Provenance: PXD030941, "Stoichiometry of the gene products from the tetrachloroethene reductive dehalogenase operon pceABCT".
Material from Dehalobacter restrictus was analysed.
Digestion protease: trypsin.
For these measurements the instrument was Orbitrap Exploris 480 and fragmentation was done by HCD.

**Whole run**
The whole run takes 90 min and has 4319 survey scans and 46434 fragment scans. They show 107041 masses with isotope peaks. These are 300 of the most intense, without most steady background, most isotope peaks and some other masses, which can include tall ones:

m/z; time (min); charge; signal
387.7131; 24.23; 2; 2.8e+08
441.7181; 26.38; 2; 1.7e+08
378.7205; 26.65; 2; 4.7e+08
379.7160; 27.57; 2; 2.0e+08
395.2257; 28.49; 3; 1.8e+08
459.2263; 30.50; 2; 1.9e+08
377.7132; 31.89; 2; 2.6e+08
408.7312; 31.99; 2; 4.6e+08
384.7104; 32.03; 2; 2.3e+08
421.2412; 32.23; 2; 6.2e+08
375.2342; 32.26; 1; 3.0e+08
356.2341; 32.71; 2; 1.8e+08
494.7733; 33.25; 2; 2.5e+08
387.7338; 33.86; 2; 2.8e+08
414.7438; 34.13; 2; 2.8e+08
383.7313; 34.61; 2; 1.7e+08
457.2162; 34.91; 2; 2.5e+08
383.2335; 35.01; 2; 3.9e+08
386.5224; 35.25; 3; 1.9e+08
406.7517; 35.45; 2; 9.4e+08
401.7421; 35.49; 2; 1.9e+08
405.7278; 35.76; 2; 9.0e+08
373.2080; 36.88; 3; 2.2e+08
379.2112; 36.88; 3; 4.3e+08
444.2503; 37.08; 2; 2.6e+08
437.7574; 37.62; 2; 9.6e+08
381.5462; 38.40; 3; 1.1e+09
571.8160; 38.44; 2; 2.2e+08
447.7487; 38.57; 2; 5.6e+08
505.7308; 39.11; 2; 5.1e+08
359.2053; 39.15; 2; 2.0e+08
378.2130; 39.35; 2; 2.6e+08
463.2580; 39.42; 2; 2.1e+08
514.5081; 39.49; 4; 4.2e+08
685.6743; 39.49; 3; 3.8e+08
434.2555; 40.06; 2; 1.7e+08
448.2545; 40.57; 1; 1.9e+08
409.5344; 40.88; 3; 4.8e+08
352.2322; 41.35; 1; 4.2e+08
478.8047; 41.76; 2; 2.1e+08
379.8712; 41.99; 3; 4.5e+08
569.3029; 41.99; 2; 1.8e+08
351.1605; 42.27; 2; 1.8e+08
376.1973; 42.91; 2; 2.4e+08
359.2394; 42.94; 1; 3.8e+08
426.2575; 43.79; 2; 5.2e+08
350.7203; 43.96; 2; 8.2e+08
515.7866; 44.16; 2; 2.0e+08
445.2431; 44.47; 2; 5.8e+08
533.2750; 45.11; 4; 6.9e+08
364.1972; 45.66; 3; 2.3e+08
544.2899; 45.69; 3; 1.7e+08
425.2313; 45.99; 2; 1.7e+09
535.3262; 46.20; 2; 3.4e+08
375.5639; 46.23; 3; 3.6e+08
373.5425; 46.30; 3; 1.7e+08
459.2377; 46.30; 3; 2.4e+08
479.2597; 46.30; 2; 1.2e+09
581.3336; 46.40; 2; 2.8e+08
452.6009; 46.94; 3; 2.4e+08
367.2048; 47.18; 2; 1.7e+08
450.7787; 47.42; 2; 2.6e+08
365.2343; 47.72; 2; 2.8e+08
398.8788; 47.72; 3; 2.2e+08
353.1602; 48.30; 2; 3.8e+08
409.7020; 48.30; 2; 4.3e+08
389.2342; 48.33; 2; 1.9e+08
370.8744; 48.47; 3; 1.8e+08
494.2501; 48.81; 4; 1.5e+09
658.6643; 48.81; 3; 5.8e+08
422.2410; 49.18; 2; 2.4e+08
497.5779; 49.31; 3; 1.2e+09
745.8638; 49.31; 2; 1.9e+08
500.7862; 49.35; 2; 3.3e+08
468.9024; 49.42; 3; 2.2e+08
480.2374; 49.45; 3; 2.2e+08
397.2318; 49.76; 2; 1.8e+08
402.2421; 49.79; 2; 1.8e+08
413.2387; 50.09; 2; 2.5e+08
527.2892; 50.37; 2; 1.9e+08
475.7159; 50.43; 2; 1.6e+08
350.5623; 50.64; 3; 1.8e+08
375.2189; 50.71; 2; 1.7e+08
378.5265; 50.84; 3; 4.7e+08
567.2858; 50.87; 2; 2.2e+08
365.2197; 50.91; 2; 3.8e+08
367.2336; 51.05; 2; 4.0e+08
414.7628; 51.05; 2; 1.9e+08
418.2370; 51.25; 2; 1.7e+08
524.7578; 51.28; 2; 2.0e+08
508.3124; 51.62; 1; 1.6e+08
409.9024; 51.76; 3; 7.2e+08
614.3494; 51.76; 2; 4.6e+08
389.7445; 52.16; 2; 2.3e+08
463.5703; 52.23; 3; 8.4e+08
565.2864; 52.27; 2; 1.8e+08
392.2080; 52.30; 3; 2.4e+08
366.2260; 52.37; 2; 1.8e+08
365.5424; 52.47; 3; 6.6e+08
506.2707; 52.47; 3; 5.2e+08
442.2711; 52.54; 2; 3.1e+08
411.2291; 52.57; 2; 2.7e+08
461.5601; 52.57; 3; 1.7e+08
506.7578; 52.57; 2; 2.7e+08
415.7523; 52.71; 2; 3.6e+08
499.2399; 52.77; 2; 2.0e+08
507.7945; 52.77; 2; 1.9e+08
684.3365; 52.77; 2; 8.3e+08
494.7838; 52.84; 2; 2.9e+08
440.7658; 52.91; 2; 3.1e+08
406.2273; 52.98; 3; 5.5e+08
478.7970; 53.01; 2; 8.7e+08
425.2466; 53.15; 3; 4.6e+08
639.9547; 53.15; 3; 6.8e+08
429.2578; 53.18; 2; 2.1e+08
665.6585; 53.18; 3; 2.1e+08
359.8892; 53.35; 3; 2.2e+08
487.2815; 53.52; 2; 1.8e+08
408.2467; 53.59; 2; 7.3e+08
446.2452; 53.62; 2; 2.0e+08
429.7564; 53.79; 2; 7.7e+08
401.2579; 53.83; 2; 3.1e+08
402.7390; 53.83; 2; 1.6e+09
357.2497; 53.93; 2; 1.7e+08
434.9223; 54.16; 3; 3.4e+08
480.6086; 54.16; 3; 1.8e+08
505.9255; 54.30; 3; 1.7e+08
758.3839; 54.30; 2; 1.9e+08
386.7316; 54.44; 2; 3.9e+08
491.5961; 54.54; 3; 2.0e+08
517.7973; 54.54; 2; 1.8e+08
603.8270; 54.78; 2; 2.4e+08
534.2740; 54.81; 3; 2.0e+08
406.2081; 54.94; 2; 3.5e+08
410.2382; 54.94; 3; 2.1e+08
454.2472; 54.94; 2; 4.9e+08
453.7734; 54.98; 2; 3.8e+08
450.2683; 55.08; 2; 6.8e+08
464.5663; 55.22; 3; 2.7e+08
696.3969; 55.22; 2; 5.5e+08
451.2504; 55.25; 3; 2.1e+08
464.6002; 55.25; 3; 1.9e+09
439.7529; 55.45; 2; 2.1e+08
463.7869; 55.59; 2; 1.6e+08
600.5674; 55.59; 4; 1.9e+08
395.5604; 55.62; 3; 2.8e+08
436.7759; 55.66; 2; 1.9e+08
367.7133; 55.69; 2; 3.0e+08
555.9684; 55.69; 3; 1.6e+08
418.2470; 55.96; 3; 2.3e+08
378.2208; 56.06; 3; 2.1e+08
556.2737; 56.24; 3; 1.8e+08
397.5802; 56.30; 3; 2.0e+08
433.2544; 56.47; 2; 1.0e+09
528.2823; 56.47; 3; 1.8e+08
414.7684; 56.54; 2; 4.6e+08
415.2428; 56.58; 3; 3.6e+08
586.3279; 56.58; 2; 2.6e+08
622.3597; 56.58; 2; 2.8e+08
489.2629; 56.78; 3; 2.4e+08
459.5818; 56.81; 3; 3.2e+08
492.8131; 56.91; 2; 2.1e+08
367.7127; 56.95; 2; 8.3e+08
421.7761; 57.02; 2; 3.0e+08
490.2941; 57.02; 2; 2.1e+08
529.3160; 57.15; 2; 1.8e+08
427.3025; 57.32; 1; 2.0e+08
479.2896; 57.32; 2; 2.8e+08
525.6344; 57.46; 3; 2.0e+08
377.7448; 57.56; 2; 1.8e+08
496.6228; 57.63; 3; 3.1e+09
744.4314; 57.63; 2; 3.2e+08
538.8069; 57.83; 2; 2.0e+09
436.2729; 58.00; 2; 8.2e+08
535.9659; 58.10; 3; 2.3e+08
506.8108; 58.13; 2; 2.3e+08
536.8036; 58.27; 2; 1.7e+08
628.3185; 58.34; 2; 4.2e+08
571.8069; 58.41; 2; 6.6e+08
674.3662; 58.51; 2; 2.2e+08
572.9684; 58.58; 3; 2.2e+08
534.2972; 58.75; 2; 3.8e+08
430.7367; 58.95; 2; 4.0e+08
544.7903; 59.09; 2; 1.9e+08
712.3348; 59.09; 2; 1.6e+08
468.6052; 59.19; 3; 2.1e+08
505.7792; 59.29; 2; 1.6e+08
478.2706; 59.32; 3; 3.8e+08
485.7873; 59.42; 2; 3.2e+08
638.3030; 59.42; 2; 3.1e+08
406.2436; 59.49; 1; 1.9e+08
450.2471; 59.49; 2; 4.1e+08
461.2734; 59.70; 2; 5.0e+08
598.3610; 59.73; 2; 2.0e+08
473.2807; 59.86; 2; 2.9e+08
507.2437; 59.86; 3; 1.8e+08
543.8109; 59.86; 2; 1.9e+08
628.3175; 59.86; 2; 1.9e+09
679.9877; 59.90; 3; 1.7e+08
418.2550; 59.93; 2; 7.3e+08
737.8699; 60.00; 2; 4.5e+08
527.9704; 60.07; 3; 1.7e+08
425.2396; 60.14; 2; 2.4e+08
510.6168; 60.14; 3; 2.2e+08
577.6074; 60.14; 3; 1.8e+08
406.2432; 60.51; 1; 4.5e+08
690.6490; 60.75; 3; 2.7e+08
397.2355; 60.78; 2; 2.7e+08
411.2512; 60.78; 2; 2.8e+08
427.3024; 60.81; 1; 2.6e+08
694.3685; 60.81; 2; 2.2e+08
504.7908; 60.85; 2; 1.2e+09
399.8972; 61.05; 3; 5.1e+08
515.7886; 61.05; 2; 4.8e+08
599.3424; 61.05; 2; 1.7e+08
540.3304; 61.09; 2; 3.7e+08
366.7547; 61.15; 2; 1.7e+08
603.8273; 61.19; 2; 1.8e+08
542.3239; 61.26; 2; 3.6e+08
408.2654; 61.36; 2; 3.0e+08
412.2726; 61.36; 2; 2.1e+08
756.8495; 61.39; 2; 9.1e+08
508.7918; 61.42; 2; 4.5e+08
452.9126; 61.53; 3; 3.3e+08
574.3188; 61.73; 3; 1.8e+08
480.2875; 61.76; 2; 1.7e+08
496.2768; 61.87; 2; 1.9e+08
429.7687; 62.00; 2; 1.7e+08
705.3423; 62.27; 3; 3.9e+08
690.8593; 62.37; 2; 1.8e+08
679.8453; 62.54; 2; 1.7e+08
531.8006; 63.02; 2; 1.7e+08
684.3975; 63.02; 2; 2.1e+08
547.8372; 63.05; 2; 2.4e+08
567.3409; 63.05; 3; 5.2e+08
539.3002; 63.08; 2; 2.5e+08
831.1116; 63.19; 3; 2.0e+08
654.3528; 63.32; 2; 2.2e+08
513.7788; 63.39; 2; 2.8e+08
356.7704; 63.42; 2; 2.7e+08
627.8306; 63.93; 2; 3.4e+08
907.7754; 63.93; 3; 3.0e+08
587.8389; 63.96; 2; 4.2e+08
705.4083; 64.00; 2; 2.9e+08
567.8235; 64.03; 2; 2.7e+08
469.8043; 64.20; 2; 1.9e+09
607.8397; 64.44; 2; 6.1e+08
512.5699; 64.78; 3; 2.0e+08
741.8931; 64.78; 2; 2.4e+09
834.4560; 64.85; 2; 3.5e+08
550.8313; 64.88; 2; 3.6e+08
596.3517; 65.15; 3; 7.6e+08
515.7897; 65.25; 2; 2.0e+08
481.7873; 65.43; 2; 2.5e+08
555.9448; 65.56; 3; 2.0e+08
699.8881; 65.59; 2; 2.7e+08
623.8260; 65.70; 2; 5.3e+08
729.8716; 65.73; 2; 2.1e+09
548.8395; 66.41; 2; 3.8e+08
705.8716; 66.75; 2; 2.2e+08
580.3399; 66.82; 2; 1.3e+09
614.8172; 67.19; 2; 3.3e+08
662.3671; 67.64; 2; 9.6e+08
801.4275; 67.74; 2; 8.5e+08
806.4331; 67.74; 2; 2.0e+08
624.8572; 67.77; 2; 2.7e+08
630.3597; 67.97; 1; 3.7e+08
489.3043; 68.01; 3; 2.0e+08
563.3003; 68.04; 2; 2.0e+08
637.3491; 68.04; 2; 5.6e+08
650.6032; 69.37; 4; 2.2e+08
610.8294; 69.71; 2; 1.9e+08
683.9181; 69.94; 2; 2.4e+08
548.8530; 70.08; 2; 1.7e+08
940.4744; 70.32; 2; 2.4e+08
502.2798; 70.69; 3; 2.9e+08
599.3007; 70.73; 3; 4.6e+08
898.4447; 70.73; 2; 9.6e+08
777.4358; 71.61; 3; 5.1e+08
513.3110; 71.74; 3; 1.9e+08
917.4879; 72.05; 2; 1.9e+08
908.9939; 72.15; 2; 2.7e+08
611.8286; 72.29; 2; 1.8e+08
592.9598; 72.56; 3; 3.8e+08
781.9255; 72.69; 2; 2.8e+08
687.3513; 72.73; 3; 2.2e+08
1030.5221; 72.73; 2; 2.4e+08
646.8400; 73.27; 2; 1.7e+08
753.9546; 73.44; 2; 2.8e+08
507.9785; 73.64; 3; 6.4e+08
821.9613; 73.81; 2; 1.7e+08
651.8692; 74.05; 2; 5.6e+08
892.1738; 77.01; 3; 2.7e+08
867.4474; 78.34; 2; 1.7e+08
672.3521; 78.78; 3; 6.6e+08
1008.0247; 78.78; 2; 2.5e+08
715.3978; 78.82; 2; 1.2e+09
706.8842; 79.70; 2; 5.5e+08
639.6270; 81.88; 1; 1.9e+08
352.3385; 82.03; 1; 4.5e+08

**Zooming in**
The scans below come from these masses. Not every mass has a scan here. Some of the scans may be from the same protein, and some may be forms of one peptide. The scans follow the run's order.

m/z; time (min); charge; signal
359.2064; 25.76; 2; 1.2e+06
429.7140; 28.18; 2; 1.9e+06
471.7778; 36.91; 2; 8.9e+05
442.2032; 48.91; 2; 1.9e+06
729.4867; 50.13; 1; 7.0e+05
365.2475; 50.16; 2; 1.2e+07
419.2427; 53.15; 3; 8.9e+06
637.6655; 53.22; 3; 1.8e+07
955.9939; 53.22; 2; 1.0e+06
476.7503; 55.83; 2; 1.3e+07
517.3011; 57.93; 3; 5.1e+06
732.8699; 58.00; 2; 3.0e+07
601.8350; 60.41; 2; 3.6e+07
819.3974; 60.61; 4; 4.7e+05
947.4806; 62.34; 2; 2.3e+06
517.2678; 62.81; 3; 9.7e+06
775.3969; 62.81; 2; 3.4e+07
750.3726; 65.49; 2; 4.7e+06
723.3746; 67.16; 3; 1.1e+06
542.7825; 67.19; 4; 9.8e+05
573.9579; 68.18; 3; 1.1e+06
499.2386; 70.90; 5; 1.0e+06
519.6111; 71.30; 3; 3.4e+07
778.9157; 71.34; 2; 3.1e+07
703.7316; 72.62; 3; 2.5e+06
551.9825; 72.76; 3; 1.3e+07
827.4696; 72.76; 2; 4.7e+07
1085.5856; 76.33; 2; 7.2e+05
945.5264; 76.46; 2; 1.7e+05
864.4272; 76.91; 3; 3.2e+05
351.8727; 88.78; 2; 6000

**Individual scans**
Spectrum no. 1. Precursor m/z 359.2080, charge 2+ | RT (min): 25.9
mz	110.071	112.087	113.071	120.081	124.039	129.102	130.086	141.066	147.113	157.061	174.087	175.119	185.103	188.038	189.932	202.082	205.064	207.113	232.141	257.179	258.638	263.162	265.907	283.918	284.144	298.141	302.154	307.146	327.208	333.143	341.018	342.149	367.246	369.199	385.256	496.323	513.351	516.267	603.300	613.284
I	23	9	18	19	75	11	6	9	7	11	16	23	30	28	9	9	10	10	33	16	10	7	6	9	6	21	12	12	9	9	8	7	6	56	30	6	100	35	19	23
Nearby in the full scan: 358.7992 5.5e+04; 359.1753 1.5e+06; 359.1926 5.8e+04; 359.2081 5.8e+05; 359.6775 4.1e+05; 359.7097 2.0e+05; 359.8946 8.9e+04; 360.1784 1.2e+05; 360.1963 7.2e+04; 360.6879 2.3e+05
Top hit: not identified

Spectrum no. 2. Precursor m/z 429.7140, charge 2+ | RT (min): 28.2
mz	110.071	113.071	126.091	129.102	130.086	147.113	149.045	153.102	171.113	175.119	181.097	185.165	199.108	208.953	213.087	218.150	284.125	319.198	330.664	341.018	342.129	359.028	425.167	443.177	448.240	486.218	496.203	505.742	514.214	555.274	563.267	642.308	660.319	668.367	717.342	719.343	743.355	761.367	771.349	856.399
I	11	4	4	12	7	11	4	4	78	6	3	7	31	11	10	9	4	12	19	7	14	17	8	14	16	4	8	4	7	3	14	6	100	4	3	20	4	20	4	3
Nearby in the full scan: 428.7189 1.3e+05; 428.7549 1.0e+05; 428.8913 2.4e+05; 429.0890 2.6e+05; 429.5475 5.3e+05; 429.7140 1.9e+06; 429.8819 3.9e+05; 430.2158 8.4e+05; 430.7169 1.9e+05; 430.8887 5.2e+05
Top hit: PTPDETAK [firm]
Protein: RNA polymerase sigma factor SigA (rpoD, A0A857DES0)
Fragment matches: y(1)-H2O (129.10) | y(1)-NH3 (130.09) | y(1) (147.11) | a(2) (171.11) | b(2)-H2O (181.10) | b(2) (199.11) | PD internal (213.09) | y(2) (218.15) | y(3) (319.20) | y(6)++ (330.66) | PDE internal (342.13) | TPDE internal (443.18) | y(4) (448.24) | PDETA internal (514.21) | y(5) (563.27) | y(6)-H2O (642.31) | y(6) (660.32) | y(7)-H2O (743.36) | y(7) (761.37)

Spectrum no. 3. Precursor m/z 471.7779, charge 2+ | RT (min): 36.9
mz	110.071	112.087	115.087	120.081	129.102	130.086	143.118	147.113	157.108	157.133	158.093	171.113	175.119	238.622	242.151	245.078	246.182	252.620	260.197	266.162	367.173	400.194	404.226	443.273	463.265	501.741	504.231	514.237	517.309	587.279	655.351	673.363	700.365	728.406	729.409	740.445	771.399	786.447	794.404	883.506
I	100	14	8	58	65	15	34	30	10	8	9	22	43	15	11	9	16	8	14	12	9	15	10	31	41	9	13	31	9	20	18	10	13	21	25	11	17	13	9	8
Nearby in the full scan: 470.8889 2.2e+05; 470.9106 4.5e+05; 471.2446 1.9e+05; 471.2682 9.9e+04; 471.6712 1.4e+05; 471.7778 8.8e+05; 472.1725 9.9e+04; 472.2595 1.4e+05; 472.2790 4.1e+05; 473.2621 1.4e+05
Top hit: RLAEANLR [firm]
Protein: RNA polymerase sigma factor SigA (rpoD, A0A857DES0)
Fragment matches: immonium R-NH3 (112.09) | y(1)-H2O (157.11) | y(1)-NH3 (158.09) | y(1) (175.12) | p-NH3++ (463.27) | b(6) (655.35) | y(6) (673.36) | y(7) (786.45)

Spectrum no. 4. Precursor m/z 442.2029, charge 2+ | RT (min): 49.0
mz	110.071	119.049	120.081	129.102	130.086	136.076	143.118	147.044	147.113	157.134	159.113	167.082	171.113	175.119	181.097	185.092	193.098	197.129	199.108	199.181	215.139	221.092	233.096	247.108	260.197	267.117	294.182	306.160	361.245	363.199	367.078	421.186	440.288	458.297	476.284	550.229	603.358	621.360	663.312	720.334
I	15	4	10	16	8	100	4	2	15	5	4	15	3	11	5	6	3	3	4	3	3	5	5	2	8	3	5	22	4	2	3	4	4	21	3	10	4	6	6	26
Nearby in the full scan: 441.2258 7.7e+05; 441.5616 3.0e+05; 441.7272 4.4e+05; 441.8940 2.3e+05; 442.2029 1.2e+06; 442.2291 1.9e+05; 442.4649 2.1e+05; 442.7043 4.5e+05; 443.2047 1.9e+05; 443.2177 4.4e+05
Top hit: YGIEDMR [firm]
Fragment matches: immonium Y (136.08) | GI-CO internal (143.12) | GI internal (171.11) | y(1) (175.12) | a(2) (193.10) | b(2) (221.09) | y(2) (306.16) | y(3) (421.19) | y(4) (550.23) | y(5) (663.31) | y(6) (720.33)

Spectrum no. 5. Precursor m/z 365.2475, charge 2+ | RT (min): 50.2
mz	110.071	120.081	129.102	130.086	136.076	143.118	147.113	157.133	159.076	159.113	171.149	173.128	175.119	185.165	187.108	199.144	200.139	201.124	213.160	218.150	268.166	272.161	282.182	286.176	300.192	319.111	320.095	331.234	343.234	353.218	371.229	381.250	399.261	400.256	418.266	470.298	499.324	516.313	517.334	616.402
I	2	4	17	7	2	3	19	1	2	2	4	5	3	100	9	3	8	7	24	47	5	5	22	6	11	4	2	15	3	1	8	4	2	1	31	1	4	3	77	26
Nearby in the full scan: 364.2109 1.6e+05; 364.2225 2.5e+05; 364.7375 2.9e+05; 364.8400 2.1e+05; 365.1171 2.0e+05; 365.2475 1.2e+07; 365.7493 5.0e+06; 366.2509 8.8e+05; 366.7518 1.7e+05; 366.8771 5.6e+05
Top hit: LVVSIAK [good]
Protein: RNA polymerase sigma factor SigA (rpoD, A0A857DES0)
Fragment matches: y(1)-H2O (129.10) | y(1)-NH3 (130.09) | y(1) (147.11) | VS-CO internal (159.11) | VV-CO internal (171.15) | a(2) (185.17) | VS internal (187.11) | VV internal (199.14) | y(2)-H2O (200.14) | y(2)-NH3 (201.12) | b(2) (213.16) | y(2) (218.15) | VVS-H2O internal (268.17) | SIA internal (272.16) | VVS internal (286.18) | y(6)-NH3++ (300.19) | y(3) (331.23) | VSIA internal (371.23) | b(4)-H2O (381.25) | b(4) (399.26) | y(4)-H2O (400.26) | y(4) (418.27) | y(5)-H2O (499.32) | y(5) (517.33) | y(6) (616.40)

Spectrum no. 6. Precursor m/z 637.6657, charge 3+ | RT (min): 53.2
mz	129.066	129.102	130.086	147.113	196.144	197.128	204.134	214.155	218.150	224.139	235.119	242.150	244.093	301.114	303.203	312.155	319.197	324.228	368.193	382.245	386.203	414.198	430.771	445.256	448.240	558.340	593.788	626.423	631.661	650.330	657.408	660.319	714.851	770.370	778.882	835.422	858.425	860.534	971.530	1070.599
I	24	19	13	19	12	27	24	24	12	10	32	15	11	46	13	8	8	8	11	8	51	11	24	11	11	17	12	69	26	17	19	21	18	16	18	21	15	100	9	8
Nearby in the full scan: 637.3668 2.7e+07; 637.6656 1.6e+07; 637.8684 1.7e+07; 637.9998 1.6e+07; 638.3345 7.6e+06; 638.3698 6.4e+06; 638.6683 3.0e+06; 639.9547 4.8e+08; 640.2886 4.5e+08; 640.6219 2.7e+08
Compared with scan 2, the neutral mass is about 1052.56 Da heavier. Shared peaks include scan 2's y(1), y(2), y(3), y(4) and y(6).
Top hit: QLLQELGRDPTPDETAK [firm]
Protein: RNA polymerase sigma factor SigA (rpoD, A0A857DES0)
Fragment matches: y(1)-H2O (129.10) | y(1)-NH3 (130.09) | y(1) (147.11) | a(2) (214.16) | y(2) (218.15) | b(2)-H2O (224.14) | b(2) (242.15) | y(3) (319.20) | y(4) (448.24) | y(11)++ (593.79) | p-H2O+++ (631.66) | y(12)++ (650.33) | y(6) (660.32) | y(13)++ (714.85) | y(14)-NH3++ (770.37) | y(14)++ (778.88) | y(15)++ (835.42) | y(8) (858.43)

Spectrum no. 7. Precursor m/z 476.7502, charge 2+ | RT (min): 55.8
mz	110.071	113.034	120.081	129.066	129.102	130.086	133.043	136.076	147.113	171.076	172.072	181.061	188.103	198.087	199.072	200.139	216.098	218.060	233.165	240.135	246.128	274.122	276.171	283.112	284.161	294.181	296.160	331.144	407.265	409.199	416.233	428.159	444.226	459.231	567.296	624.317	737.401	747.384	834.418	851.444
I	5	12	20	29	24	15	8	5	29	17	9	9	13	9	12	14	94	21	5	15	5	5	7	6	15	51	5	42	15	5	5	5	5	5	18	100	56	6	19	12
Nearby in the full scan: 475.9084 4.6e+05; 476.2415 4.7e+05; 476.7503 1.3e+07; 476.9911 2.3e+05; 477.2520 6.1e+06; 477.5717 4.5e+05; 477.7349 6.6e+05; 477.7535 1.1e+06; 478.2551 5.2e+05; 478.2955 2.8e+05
Top hit: TNIGC[Carbamidomethyl]IFK [firm]
Protein: Saccharopine dehydrogenase family protein (GQ588_12555, A0A857DLX2)
Fragment matches: immonium F (120.08) | y(1)-H2O (129.10) | y(1)-NH3 (130.09) | immonium C(cam) (133.04) | y(1) (147.11) | a(2) (188.10) | b(2)-H2O (198.09) | b(2)-NH3 (199.07) | b(2) (216.10) | GC[Carbamidomethyl] internal (218.06) | C[Carbamidomethyl]I-CO internal (246.13) | C[Carbamidomethyl]I internal (274.12) | y(2)-H2O (276.17) | y(2) (294.18) | IGC[Carbamidomethyl] internal (331.14) | y(3) (407.27) | IGC[Carbamidomethyl]I internal (444.23) | y(4) (567.30) | y(5) (624.32) | y(6) (737.40) | y(7)-NH3 (834.42) | y(7) (851.44)

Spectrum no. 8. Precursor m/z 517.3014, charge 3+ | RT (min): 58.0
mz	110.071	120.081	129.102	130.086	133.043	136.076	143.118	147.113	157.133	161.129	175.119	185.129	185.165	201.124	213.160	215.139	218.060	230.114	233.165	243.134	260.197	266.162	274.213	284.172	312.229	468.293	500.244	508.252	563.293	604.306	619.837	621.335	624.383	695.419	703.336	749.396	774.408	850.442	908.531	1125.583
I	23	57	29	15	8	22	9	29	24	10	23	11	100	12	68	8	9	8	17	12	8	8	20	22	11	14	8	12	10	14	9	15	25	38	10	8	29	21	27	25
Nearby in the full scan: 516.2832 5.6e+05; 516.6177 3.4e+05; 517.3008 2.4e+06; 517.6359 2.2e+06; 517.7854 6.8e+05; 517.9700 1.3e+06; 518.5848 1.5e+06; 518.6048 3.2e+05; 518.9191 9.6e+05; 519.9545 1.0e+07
Top hit: VLVIGC[Carbamidomethyl]GGVAGVAIHK [firm]
Protein: Saccharopine dehydrogenase family protein (GQ588_12555, A0A857DLX2)
Fragment matches: immonium H (110.07) | y(1)-H2O (129.10) | y(1)-NH3 (130.09) | immonium C(cam) (133.04) | y(1) (147.11) | AI-CO internal (157.13) | AI internal (185.13) | a(2) (185.17) | b(2) (213.16) | GC[Carbamidomethyl] internal (218.06) | y(2)-H2O (266.16) | y(2) (284.17) | b(3) (312.23) | y(4) (468.29) | y(12)++ (563.29) | y(13)++ (619.84) | y(6) (624.38) | y(7) (695.42) | y(10) (908.53) | y(12) (1125.58)

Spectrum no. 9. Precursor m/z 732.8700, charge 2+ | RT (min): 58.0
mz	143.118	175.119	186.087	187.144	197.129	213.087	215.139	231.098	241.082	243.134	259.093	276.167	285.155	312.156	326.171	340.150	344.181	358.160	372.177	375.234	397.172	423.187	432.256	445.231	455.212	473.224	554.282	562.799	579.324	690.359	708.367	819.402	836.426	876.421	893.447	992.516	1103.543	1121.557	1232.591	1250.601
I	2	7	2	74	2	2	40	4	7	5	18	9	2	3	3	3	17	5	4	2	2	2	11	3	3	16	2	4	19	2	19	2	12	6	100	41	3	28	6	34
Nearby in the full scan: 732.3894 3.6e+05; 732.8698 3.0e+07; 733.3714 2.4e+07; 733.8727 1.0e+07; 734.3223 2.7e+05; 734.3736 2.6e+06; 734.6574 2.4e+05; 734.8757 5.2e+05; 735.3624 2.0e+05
Top hit: TLEEVGQEFGVTR [firm]
Protein: RNA polymerase sigma factor SigA (rpoD, A0A857DES0)
Fragment matches: y(1) (175.12) | GQ internal (186.09) | a(2) (187.14) | b(2)-H2O (197.13) | b(2) (215.14) | EE-CO internal (231.10) | EE-H2O internal (241.08) | LE internal (243.13) | EE internal (259.09) | y(2) (276.17) | VGQ internal (285.16) | b(3)-H2O (326.17) | EEV-H2O internal (340.15) | b(3) (344.18) | EEV internal (358.16) | LEE internal (372.18) | y(3) (375.23) | y(4) (432.26) | a(4) (445.23) | b(4)-H2O (455.21) | b(4) (473.22) | b(5)-H2O (554.28) | y(5) (579.32) | y(6)-H2O (690.36) | y(6) (708.37) | y(7)-NH3 (819.40) | y(7) (836.43) | y(8)-NH3 (876.42) | y(8) (893.45) | y(9) (992.52) | y(10)-H2O (1103.54) | y(10) (1121.56) | y(11)-H2O (1232.59) | y(11) (1250.60)

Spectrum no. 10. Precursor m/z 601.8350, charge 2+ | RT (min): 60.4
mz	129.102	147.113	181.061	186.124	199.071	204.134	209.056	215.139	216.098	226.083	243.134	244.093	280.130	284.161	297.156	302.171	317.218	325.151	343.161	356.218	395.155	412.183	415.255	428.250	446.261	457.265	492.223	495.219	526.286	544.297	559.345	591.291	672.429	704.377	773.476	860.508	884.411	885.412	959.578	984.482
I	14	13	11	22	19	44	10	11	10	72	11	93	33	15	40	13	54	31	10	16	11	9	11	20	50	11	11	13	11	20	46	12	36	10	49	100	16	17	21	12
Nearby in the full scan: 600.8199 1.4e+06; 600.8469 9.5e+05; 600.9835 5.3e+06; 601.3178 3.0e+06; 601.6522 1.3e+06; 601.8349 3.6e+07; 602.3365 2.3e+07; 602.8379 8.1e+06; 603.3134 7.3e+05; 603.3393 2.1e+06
Top hit: ENVSTLIELGK [firm]
Protein: RNA polymerase sigma factor SigA (rpoD, A0A857DES0)
Fragment matches: y(1)-H2O (129.10) | y(1) (147.11) | y(2)-H2O (186.12) | y(2) (204.13) | TL internal (215.14) | a(2) (216.10) | b(2)-H2O (226.08) | IE internal (243.13) | b(2) (244.09) | STL-H2O internal (284.16) | STL internal (302.17) | y(3) (317.22) | b(3)-H2O (325.15) | b(3) (343.16) | LIE internal (356.22) | b(4)-H2O (412.18) | STLI internal (415.26) | y(4)-H2O (428.25) | y(4) (446.26) | TLIE internal (457.27) | y(5) (559.35) | y(6) (672.43) | y(7) (773.48) | y(8) (860.51) | y(9) (959.58)
Probably mixed in: SALREDPDVILVGEMR [z=3] - y(4) (492.22) | y(5) (591.29) | y(6) (704.38) | b(8) (884.41)

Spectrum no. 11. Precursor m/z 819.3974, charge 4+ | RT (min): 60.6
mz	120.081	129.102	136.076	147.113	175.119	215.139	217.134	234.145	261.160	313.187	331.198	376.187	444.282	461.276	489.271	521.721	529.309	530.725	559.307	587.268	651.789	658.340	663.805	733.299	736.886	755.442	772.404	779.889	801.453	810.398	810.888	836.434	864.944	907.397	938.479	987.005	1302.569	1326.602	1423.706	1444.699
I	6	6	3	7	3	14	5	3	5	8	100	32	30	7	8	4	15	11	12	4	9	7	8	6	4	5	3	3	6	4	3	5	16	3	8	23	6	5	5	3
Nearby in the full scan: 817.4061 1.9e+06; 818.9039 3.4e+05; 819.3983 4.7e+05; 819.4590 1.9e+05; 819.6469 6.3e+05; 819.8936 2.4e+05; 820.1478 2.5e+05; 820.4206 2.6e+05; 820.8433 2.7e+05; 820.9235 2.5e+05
Top hit: NETHNHPTEIEPFGGAATC[Carbamidomethyl]LGGAIRDPLSGR [good]
Fragment matches: immonium F (120.08) | y(1) (175.12) | b(9)-H2O++ (521.72) | y(5) (529.31) | b(9)++ (530.73) | b(10)++ (587.27) | b(11)++ (651.79) | y(20)+++ (658.34) | b(6) (733.30) | y(14)++ (736.89) | y(15)++ (772.40) | y(17)++ (836.43) | y(18)++ (864.94) | y(19)++ (938.48) | y(20)++ (987.01) | b(11) (1302.57)

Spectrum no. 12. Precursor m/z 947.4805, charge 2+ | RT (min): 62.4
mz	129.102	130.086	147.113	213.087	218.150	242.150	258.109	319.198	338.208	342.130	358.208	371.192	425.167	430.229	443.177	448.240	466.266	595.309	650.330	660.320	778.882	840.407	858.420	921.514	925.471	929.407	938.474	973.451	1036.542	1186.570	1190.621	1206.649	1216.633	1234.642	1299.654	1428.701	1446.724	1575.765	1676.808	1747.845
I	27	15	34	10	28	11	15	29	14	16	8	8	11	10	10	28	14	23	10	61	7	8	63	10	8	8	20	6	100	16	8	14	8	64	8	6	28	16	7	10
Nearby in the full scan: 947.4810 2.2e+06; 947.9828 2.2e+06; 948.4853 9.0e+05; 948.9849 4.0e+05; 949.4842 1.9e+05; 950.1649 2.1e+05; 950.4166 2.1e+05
Against scan 6, the neutral mass is about 17.03 Da lighter. Shared peaks include scan 6's y(1), y(2), y(3), y(4), y(6), y(8), y(12)++ and y(14)++.
Top hit: [Gln->pyro-Glu]-QLLQELGRDPTPDETAK [firm]
Protein: RNA polymerase sigma factor SigA (rpoD, A0A857DES0)
Fragment matches: y(1)-H2O (129.10) | y(1)-NH3 (130.09) | y(1) (147.11) | DP internal (213.09) | y(2) (218.15) | LQ internal (242.15) | QE internal (258.11) | y(3) (319.20) | b(3) (338.21) | PDE internal (342.13) | LQE internal (371.19) | y(4)-H2O (430.23) | TPDE internal (443.18) | y(4) (448.24) | b(4) (466.27) | b(5) (595.31) | y(12)++ (650.33) | y(6) (660.32) | y(14)++ (778.88) | y(8)-H2O (840.41) | y(8) (858.42) | b(8) (921.51) | p-H2O++ (938.47) | y(9) (973.45) | b(9) (1036.54) | y(11) (1186.57) | a(11) (1206.65) | b(11)-H2O (1216.63) | b(11) (1234.64) | y(12) (1299.65) | y(13) (1428.70) | b(13) (1446.72) | b(14) (1575.77) | b(15) (1676.81) | b(16) (1747.85)

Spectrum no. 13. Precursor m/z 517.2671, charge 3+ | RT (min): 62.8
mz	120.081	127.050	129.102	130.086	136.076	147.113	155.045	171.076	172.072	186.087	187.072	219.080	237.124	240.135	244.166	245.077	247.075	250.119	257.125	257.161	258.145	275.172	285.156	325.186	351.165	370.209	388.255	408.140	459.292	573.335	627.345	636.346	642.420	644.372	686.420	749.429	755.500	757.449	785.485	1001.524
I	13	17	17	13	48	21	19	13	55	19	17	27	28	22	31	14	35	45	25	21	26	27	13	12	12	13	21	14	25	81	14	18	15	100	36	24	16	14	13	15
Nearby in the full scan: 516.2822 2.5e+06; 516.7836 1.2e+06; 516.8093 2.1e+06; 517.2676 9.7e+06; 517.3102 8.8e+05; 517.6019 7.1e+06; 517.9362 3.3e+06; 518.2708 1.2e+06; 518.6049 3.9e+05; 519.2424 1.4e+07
Top hit: GNLTYDEIANALQK [firm]
Protein: RNA polymerase sigma factor SigA (rpoD, A0A857DES0)
Fragment matches: y(1)-H2O (129.10) | y(1)-NH3 (130.09) | immonium Y (136.08) | y(1) (147.11) | b(2)-NH3 (155.05) | b(2) (172.07) | AN internal (186.09) | DE internal (245.08) | ANA internal (257.13) | a(3) (257.16) | y(2)-NH3 (258.15) | y(2) (275.17) | b(3) (285.16) | IANA internal (370.21) | y(3) (388.26) | YDE internal (408.14) | y(4) (459.29) | y(5) (573.34) | y(6)-NH3 (627.35) | y(6) (644.37) | y(7) (757.45) | y(9) (1001.52)

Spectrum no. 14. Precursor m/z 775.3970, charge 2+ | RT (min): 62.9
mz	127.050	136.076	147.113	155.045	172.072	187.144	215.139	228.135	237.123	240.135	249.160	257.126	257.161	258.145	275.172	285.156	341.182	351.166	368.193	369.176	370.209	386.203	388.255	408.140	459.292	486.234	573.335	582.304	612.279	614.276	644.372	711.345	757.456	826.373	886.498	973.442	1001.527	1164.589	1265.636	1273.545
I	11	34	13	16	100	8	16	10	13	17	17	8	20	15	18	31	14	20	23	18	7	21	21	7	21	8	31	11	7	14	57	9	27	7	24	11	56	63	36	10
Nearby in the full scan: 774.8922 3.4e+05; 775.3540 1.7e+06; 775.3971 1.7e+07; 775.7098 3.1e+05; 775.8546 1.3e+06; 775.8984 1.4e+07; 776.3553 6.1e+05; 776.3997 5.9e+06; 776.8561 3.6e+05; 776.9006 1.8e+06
Same neutral mass as scan 13, at another charge and at about the same time. Recurring here: scan 13's y(1), y(2), y(3), y(4), y(5), y(6), y(7) and y(9).
Top hit: GNLTYDEIANALQK [firm]
Protein: RNA polymerase sigma factor SigA (rpoD, A0A857DES0)
Fragment matches: immonium Y (136.08) | y(1) (147.11) | b(2)-NH3 (155.05) | b(2) (172.07) | LT-CO internal (187.14) | LT internal (215.14) | NL internal (228.14) | ANA internal (257.13) | a(3) (257.16) | y(2)-NH3 (258.15) | y(2) (275.17) | b(3) (285.16) | b(4)-H2O (368.19) | b(4)-NH3 (369.18) | IANA internal (370.21) | b(4) (386.20) | y(3) (388.26) | YDE internal (408.14) | y(4) (459.29) | y(5) (573.34) | y(6) (644.37) | y(7) (757.46) | y(8) (886.50) | y(9) (1001.53) | y(10) (1164.59) | y(11) (1265.64)
Probably mixed in: YIDNAFDEPFYR [z=2] - y(4) (582.30) | y(5) (711.35) | y(6) (826.37) | y(7) (973.44) | y(10) (1273.55)

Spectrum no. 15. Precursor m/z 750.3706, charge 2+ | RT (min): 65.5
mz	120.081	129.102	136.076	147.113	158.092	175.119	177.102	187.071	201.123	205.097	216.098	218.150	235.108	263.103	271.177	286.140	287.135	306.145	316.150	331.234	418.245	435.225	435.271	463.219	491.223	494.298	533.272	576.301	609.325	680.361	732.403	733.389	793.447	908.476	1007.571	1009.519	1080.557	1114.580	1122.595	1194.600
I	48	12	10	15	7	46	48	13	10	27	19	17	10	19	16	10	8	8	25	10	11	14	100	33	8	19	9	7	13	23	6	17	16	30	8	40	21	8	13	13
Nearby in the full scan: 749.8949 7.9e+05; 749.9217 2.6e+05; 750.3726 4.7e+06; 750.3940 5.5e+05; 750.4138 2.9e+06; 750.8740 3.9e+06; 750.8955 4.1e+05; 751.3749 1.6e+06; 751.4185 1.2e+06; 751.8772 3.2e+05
Top hit: GFTNATDLADYLAK [firm]
Fragment matches: immonium F (120.08) | y(1)-H2O (129.10) | immonium Y (136.08) | y(1) (147.11) | a(2) (177.10) | AD internal (187.07) | y(2)-NH3 (201.12) | b(2) (205.10) | TN internal (216.10) | y(2) (218.15) | TNA internal (287.14) | b(3) (306.15) | y(3) (331.23) | LADY internal (463.22) | b(5) (491.22) | y(4) (494.30) | y(5) (609.33) | y(6) (680.36) | y(7) (793.45) | y(8) (908.48) | y(9) (1009.52) | y(10) (1080.56) | y(11) (1194.60)

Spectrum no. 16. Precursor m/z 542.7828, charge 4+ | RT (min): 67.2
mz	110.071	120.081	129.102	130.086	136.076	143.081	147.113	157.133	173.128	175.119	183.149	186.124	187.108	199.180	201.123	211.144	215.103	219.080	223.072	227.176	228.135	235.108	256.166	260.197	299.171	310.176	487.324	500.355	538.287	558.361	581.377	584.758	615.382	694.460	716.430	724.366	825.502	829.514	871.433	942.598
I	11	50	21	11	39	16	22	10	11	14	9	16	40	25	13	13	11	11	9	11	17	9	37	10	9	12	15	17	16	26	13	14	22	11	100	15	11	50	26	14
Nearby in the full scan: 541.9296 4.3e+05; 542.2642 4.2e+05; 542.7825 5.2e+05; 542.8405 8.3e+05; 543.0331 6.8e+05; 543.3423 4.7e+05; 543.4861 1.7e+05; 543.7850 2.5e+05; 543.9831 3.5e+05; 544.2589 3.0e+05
Top hit: DMYLLHHEELESLALNIK [good]
Protein: Saccharopine dehydrogenase family protein (GQ588_12555, A0A857DLX2)
Fragment matches: immonium H (110.07) | y(1)-H2O (129.10) | y(1)-NH3 (130.09) | immonium Y (136.08) | y(1) (147.11) | a(2) (219.08) | y(2) (260.20) | ALN internal (299.17) | y(4) (487.32) | y(5) (558.36) | b(9)++ (584.76)
Probably mixed in: AALITDLVIR [z=2] - b(2) (143.08) | y(1) (175.12) | b(3) (256.17) | y(4) (500.36) | y(5) (615.38) | y(6) (716.43) | y(7) (829.51) | y(8) (942.60)

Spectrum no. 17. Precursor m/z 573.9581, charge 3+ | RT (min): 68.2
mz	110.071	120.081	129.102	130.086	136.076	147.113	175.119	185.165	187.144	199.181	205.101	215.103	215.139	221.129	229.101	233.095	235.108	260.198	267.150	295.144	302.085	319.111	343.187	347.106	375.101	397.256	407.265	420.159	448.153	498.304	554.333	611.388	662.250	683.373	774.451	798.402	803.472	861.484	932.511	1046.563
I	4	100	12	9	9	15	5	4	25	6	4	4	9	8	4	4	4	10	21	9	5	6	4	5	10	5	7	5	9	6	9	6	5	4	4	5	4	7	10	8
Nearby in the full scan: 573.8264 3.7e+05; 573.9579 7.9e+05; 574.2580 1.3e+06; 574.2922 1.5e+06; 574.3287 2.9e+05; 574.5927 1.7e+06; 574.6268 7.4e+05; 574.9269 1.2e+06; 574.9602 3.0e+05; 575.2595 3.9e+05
Top hit: FFMTFGQSYLTHLK [firm]
Protein: Saccharopine dehydrogenase family protein (GQ588_12555, A0A857DLX2)
Fragment matches: immonium H (110.07) | immonium F (120.08) | y(1)-H2O (129.10) | y(1)-NH3 (130.09) | immonium Y (136.08) | y(1) (147.11) | LT-CO internal (187.14) | MT-CO internal (205.10) | LT internal (215.14) | MT internal (233.10) | y(2) (260.20) | a(2) (267.15) | b(2) (295.14) | y(3) (397.26) | y(4) (498.30) | y(5) (611.39) | y(6) (774.45) | y(7) (861.48) | y(9) (1046.56)

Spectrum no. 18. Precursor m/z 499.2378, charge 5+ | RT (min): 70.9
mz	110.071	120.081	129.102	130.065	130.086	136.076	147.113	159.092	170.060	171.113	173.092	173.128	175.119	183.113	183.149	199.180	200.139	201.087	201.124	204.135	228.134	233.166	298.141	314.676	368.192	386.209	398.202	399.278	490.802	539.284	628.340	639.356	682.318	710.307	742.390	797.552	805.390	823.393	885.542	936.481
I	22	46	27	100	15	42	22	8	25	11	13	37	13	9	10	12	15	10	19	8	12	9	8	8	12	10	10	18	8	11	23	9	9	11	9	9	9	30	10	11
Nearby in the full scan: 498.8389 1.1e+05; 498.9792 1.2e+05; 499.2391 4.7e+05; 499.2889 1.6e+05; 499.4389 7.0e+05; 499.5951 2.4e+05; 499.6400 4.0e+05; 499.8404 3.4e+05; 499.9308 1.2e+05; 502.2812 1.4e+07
Top hit: unidentified

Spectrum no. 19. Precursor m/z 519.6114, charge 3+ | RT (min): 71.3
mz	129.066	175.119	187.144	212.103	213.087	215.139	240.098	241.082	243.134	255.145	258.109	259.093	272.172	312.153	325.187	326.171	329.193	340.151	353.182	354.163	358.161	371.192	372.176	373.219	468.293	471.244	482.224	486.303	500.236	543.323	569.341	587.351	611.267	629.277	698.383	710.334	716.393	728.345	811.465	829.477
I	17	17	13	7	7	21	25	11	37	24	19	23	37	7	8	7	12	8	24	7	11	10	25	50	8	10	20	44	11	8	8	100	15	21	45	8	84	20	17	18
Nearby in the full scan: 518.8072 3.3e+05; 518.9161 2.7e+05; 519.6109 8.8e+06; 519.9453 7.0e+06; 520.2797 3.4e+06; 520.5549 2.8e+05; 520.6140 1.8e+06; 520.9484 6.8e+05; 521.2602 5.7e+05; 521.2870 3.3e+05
Top hit: EQLEEVLETLTPR [firm]
Protein: RNA polymerase sigma factor SigA (rpoD, A0A857DES0)
Fragment matches: y(1) (175.12) | TL-CO internal (187.14) | TL internal (215.14) | b(2)-H2O (240.10) | b(2)-NH3 (241.08) | LE internal (243.13) | y(2)-NH3 (255.15) | b(2) (258.11) | EE internal (259.09) | y(2) (272.17) | EEV-H2O internal (340.15) | b(3)-H2O (353.18) | b(3)-NH3 (354.16) | EEV internal (358.16) | b(3) (371.19) | LEE internal (372.18) | y(3) (373.22) | y(4)-H2O (468.29) | LEEV internal (471.24) | b(4)-H2O (482.22) | y(4) (486.30) | b(4) (500.24) | y(5)-H2O (569.34) | y(5) (587.35) | b(5)-H2O (611.27) | b(5) (629.28) | y(6)-H2O (698.38) | b(6)-H2O (710.33) | y(6) (716.39) | b(6) (728.35) | y(7)-H2O (811.47) | y(7) (829.48)

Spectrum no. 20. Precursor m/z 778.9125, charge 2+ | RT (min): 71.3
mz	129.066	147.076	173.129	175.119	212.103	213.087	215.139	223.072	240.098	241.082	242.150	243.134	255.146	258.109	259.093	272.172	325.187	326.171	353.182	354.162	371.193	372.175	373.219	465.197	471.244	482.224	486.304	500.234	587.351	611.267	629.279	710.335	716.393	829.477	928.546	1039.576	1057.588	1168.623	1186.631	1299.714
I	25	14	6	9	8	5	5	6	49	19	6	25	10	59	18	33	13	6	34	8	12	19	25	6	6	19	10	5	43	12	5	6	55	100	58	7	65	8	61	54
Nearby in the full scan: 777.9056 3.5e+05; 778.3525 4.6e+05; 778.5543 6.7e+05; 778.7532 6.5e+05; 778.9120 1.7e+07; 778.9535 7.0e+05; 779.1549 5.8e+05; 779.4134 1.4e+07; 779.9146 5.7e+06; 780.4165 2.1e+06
Same neutral mass as scan 19, in a different charge state and at about the same time. The peaks in common include scan 19's b(5), y(1), y(2), y(3), y(4), y(5), y(6) and y(7).
Top hit: EQLEEVLETLTPR [firm]
Protein: RNA polymerase sigma factor SigA (rpoD, A0A857DES0)
Fragment matches: y(1) (175.12) | TL internal (215.14) | b(2)-H2O (240.10) | b(2)-NH3 (241.08) | QL internal (242.15) | LE internal (243.13) | y(2)-NH3 (255.15) | b(2) (258.11) | EE internal (259.09) | y(2) (272.17) | b(3)-H2O (353.18) | b(3)-NH3 (354.16) | b(3) (371.19) | LEE internal (372.18) | y(3) (373.22) | LEEV internal (471.24) | b(4)-H2O (482.22) | y(4) (486.30) | b(4) (500.23) | y(5) (587.35) | b(5)-H2O (611.27) | b(5) (629.28) | b(6)-H2O (710.34) | y(6) (716.39) | y(7) (829.48) | y(8) (928.55) | y(9)-H2O (1039.58) | y(9) (1057.59) | y(10)-H2O (1168.62) | y(10) (1186.63) | y(11) (1299.71)

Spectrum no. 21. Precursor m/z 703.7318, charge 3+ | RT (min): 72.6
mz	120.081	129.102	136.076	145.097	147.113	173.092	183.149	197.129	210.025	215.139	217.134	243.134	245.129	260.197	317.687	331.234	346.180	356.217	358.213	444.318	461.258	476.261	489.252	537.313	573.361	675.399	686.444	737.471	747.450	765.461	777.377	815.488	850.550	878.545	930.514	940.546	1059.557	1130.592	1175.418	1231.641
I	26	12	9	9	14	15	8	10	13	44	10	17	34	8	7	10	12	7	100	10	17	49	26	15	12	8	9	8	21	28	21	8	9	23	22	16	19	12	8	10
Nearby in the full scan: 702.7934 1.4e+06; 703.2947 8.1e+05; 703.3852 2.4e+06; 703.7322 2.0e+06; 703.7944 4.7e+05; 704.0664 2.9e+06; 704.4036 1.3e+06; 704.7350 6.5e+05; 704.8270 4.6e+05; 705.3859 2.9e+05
Top hit: EIGRVPLLTAEDEIELALK [firm]
Protein: RNA polymerase sigma factor SigA (rpoD, A0A857DES0)
Fragment matches: y(1)-H2O (129.10) | TA-CO internal (145.10) | y(1) (147.11) | TA internal (173.09) | VP internal (197.13) | a(2) (215.14) | b(2) (243.13) | y(2) (260.20) | b(6)-H2O++ (317.69) | y(3) (331.23) | IEL internal (356.22) | y(4) (444.32) | b(5)-H2O (537.31) | y(5) (573.36) | y(6) (686.44) | a(7) (737.47) | b(7)-H2O (747.45) | b(7) (765.46) | y(7) (815.49) | a(8) (850.55) | b(8) (878.55) | y(8) (930.51) | y(9) (1059.56) | y(10) (1130.59) | y(11) (1231.64)

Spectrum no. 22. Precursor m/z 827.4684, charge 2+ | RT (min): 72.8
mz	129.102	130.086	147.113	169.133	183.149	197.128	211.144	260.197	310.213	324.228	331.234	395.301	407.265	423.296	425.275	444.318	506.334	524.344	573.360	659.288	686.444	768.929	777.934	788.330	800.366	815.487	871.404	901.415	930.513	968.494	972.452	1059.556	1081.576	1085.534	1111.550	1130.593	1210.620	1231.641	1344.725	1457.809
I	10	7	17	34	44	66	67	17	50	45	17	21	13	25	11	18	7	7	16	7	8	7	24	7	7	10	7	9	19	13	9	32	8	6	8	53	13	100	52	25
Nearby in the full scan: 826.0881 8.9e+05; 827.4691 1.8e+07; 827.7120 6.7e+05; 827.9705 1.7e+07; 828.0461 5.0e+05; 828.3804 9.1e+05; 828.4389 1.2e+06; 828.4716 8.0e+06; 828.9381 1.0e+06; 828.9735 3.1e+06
Compared with scan 21, this peptide measures about 455.25 Da lighter. The peaks in common include that scan's y(4), y(5), y(6), y(7), y(8), y(9), y(10) and y(11). Shifted by that mass: that scan's b(7) to 310.21 (b(3) here), b(8) to 423.30 (b(4) here).
Top hit: VPLLTAEDEIELALK [firm]
Protein: RNA polymerase sigma factor SigA (rpoD, A0A857DES0)
Fragment matches: y(1)-H2O (129.10) | y(1)-NH3 (130.09) | y(1) (147.11) | a(2) (169.13) | PL-CO internal (183.15) | b(2) (197.13) | PL internal (211.14) | y(2) (260.20) | b(3) (310.21) | PLL internal (324.23) | y(3) (331.23) | a(4) (395.30) | b(4) (423.30) | PLLT internal (425.28) | y(4) (444.32) | b(5)-H2O (506.33) | b(5) (524.34) | y(5) (573.36) | y(6) (686.44) | y(14)-H2O++ (768.93) | y(14)++ (777.93) | y(7) (815.49) | y(8) (930.51) | b(9) (968.49) | y(9) (1059.56) | b(10) (1081.58) | y(10) (1130.59) | b(11) (1210.62) | y(11) (1231.64) | y(12) (1344.73) | y(13) (1457.81)

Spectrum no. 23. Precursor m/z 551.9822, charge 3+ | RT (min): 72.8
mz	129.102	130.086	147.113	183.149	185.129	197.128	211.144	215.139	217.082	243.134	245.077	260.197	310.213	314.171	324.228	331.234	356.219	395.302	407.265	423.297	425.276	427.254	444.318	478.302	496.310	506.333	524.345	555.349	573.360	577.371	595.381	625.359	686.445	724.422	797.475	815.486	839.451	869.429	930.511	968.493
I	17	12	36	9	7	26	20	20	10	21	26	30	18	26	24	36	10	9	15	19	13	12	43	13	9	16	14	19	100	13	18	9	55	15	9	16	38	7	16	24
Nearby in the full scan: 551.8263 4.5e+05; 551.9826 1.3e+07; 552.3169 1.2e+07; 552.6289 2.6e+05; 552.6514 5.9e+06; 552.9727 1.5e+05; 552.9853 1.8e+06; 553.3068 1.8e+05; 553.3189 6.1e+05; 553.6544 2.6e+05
The same neutral mass as scan 22, at another charge and at about the same time. Shared peaks include that scan's y(1), y(2), y(3), y(4), y(5), y(6), y(7) and y(8).
Top hit: VPLLTAEDEIELALK [good]; else PVLLTAEDEIELALK [speculative]
Protein: RNA polymerase sigma factor SigA (rpoD, A0A857DES0)
Fragment matches (best match): y(1)-H2O (129.10) | y(1)-NH3 (130.09) | y(1) (147.11) | PL-CO internal (183.15) | LA internal (185.13) | b(2) (197.13) | PL internal (211.14) | LT internal (215.14) | ED-CO internal (217.08) | EI internal (243.13) | ED internal (245.08) | y(2) (260.20) | b(3) (310.21) | ELA internal (314.17) | PLL internal (324.23) | y(3) (331.23) | IEL internal (356.22) | a(4) (395.30) | b(4) (423.30) | PLLT internal (425.28) | IELA internal (427.25) | y(4) (444.32) | PLLTA internal (496.31) | b(5)-H2O (506.33) | b(5) (524.35) | y(5)-H2O (555.35) | y(5) (573.36) | b(6)-H2O (577.37) | b(6) (595.38) | PLLTAE internal (625.36) | y(6) (686.45) | b(7) (724.42) | y(7)-H2O (797.48) | y(7) (815.49) | b(8) (839.45) | y(8) (930.51) | b(9) (968.49)

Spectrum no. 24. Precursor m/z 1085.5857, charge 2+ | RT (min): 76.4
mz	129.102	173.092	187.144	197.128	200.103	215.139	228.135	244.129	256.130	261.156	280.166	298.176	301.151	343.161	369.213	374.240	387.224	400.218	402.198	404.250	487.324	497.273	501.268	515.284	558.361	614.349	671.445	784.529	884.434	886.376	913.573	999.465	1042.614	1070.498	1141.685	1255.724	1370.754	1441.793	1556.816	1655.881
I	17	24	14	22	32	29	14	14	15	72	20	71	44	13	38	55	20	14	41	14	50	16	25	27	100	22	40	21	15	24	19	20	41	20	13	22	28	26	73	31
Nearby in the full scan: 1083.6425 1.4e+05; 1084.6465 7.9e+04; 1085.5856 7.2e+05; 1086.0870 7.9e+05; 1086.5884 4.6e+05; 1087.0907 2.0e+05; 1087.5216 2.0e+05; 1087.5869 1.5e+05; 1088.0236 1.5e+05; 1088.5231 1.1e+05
Top hit: ITTAQVDADNVEELIALINK [firm]
Protein: Saccharopine dehydrogenase family protein (GQ588_12555, A0A857DLX2)
Fragment matches: y(1)-H2O (129.10) | TA internal (173.09) | a(2) (187.14) | b(2)-H2O (197.13) | AQ internal (200.10) | b(2) (215.14) | QV internal (228.14) | y(2)-NH3 (244.13) | y(2) (261.16) | b(3)-H2O (298.18) | TAQ internal (301.15) | QVD internal (343.16) | b(4)-H2O (369.21) | y(3) (374.24) | b(4) (387.22) | TAQV internal (400.22) | TTAQ internal (402.20) | y(4) (487.32) | b(5)-H2O (497.27) | b(5) (515.28) | y(5) (558.36) | b(6) (614.35) | y(6) (671.45) | y(7) (784.53) | y(8) (913.57) | y(9) (1042.61) | y(10) (1141.69) | y(11) (1255.72) | y(12) (1370.75) | y(13) (1441.79) | y(14) (1556.82) | y(15) (1655.88)

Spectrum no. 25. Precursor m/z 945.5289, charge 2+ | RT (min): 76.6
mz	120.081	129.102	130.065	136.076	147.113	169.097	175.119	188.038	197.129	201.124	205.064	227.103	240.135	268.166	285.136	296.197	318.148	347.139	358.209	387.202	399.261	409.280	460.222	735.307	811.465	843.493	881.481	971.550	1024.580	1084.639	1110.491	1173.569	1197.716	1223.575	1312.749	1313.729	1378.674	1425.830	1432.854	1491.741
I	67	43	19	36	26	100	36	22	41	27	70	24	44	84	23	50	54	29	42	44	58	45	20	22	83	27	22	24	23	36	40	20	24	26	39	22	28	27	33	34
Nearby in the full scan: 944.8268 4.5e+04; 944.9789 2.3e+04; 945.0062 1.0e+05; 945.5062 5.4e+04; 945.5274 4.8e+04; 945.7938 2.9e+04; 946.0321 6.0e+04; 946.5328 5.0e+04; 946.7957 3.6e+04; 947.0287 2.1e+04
Top hit: GM[Oxidation]LFLDLIQEGNLGLIK [firm]
Protein: RNA polymerase sigma factor SigA (rpoD, A0A857DES0)
Fragment matches: immonium F (120.08) | y(1)-H2O (129.10) | y(1) (147.11) | b(2) (205.06) | b(3) (318.15) | y(8) (843.49) | y(9) (971.55) | y(10) (1084.64) | y(11) (1197.72) | y(12) (1312.75) | y(13) (1425.83)

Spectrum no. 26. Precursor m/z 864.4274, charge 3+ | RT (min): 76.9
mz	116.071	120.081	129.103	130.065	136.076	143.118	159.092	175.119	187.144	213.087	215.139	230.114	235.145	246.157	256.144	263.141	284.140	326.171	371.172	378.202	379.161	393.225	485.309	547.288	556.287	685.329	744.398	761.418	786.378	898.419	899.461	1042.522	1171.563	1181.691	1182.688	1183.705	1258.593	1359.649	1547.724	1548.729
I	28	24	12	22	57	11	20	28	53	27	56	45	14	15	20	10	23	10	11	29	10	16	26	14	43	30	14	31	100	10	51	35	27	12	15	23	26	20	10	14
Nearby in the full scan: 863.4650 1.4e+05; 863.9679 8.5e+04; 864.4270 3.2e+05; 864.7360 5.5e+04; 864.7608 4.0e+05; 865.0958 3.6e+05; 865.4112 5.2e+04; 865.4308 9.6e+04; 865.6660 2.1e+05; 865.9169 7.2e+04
Top hit: none found

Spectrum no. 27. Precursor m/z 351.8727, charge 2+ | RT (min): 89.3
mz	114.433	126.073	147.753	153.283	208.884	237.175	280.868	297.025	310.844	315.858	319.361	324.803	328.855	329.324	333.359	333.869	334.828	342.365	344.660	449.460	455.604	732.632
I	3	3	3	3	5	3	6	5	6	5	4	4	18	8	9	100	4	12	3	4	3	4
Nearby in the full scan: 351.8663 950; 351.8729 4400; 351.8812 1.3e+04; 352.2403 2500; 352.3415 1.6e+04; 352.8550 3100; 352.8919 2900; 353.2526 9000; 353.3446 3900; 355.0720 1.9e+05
Top hit: no reliable match

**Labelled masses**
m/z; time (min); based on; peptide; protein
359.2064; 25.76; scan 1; unassigned; -
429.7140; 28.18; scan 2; PTPDETAK; rpoD
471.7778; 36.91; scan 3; RLAEANLR; rpoD
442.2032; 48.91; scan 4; YGIEDMR; -
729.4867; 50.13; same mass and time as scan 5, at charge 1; LVVSIAK; rpoD
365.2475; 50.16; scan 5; LVVSIAK; rpoD
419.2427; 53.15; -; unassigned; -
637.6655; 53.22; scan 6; QLLQELGRDPTPDETAK; rpoD
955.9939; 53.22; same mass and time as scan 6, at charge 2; QLLQELGRDPTPDETAK; rpoD
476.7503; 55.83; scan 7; TNIGC[Carbamidomethyl]IFK; Saccharopine dehydrogenase family protein (A0A857DLX2)
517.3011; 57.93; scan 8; VLVIGC[Carbamidomethyl]GGVAGVAIHK; Saccharopine dehydrogenase family protein (A0A857DLX2)
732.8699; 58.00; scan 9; TLEEVGQEFGVTR; rpoD
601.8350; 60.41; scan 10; ENVSTLIELGK; rpoD
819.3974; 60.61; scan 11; NETHNHPTEIEPFGGAATC[Carbamidomethyl]LGGAIRDPLSGR; -
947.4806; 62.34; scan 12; [Gln->pyro-Glu]-QLLQELGRDPTPDETAK; rpoD
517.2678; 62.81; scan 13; GNLTYDEIANALQK; rpoD
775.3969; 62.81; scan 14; GNLTYDEIANALQK; rpoD
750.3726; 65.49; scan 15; GFTNATDLADYLAK; -
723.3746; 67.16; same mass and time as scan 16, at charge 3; DMYLLHHEELESLALNIK; Saccharopine dehydrogenase family protein (A0A857DLX2)
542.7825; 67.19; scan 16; DMYLLHHEELESLALNIK; Saccharopine dehydrogenase family protein (A0A857DLX2)
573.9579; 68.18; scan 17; FFMTFGQSYLTHLK; Saccharopine dehydrogenase family protein (A0A857DLX2)
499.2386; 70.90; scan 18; unassigned; -
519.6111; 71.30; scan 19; EQLEEVLETLTPR; rpoD
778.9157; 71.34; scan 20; EQLEEVLETLTPR; rpoD
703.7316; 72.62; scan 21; EIGRVPLLTAEDEIELALK; rpoD
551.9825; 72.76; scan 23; VPLLTAEDEIELALK; rpoD
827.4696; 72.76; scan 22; VPLLTAEDEIELALK; rpoD
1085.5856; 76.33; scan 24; ITTAQVDADNVEELIALINK; Saccharopine dehydrogenase family protein (A0A857DLX2)
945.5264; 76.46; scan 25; GM[Oxidation]LFLDLIQEGNLGLIK; rpoD
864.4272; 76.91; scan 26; unassigned; -
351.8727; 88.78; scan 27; unassigned; -

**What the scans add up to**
- Scans 2, 3, 5, 6, 9, 10, 12, 13, 14, 19, 20, 21, 22, 23 and 25: 11 peptides of RNA polymerase sigma factor SigA (rpoD, A0A857DES0). These scans cover residues 29-39, 42-55, 123-141, 152-166, 172-188, 243-259, 316-328 and 346-358 of its 386 residues.
- Scans 7, 8, 16, 17 and 24: 5 peptides of Saccharopine dehydrogenase family protein (GQ588_12555, A0A857DLX2). These scans cover residues 4-19, 54-73, 224-241, 248-261 and 305-312 of its 399 residues.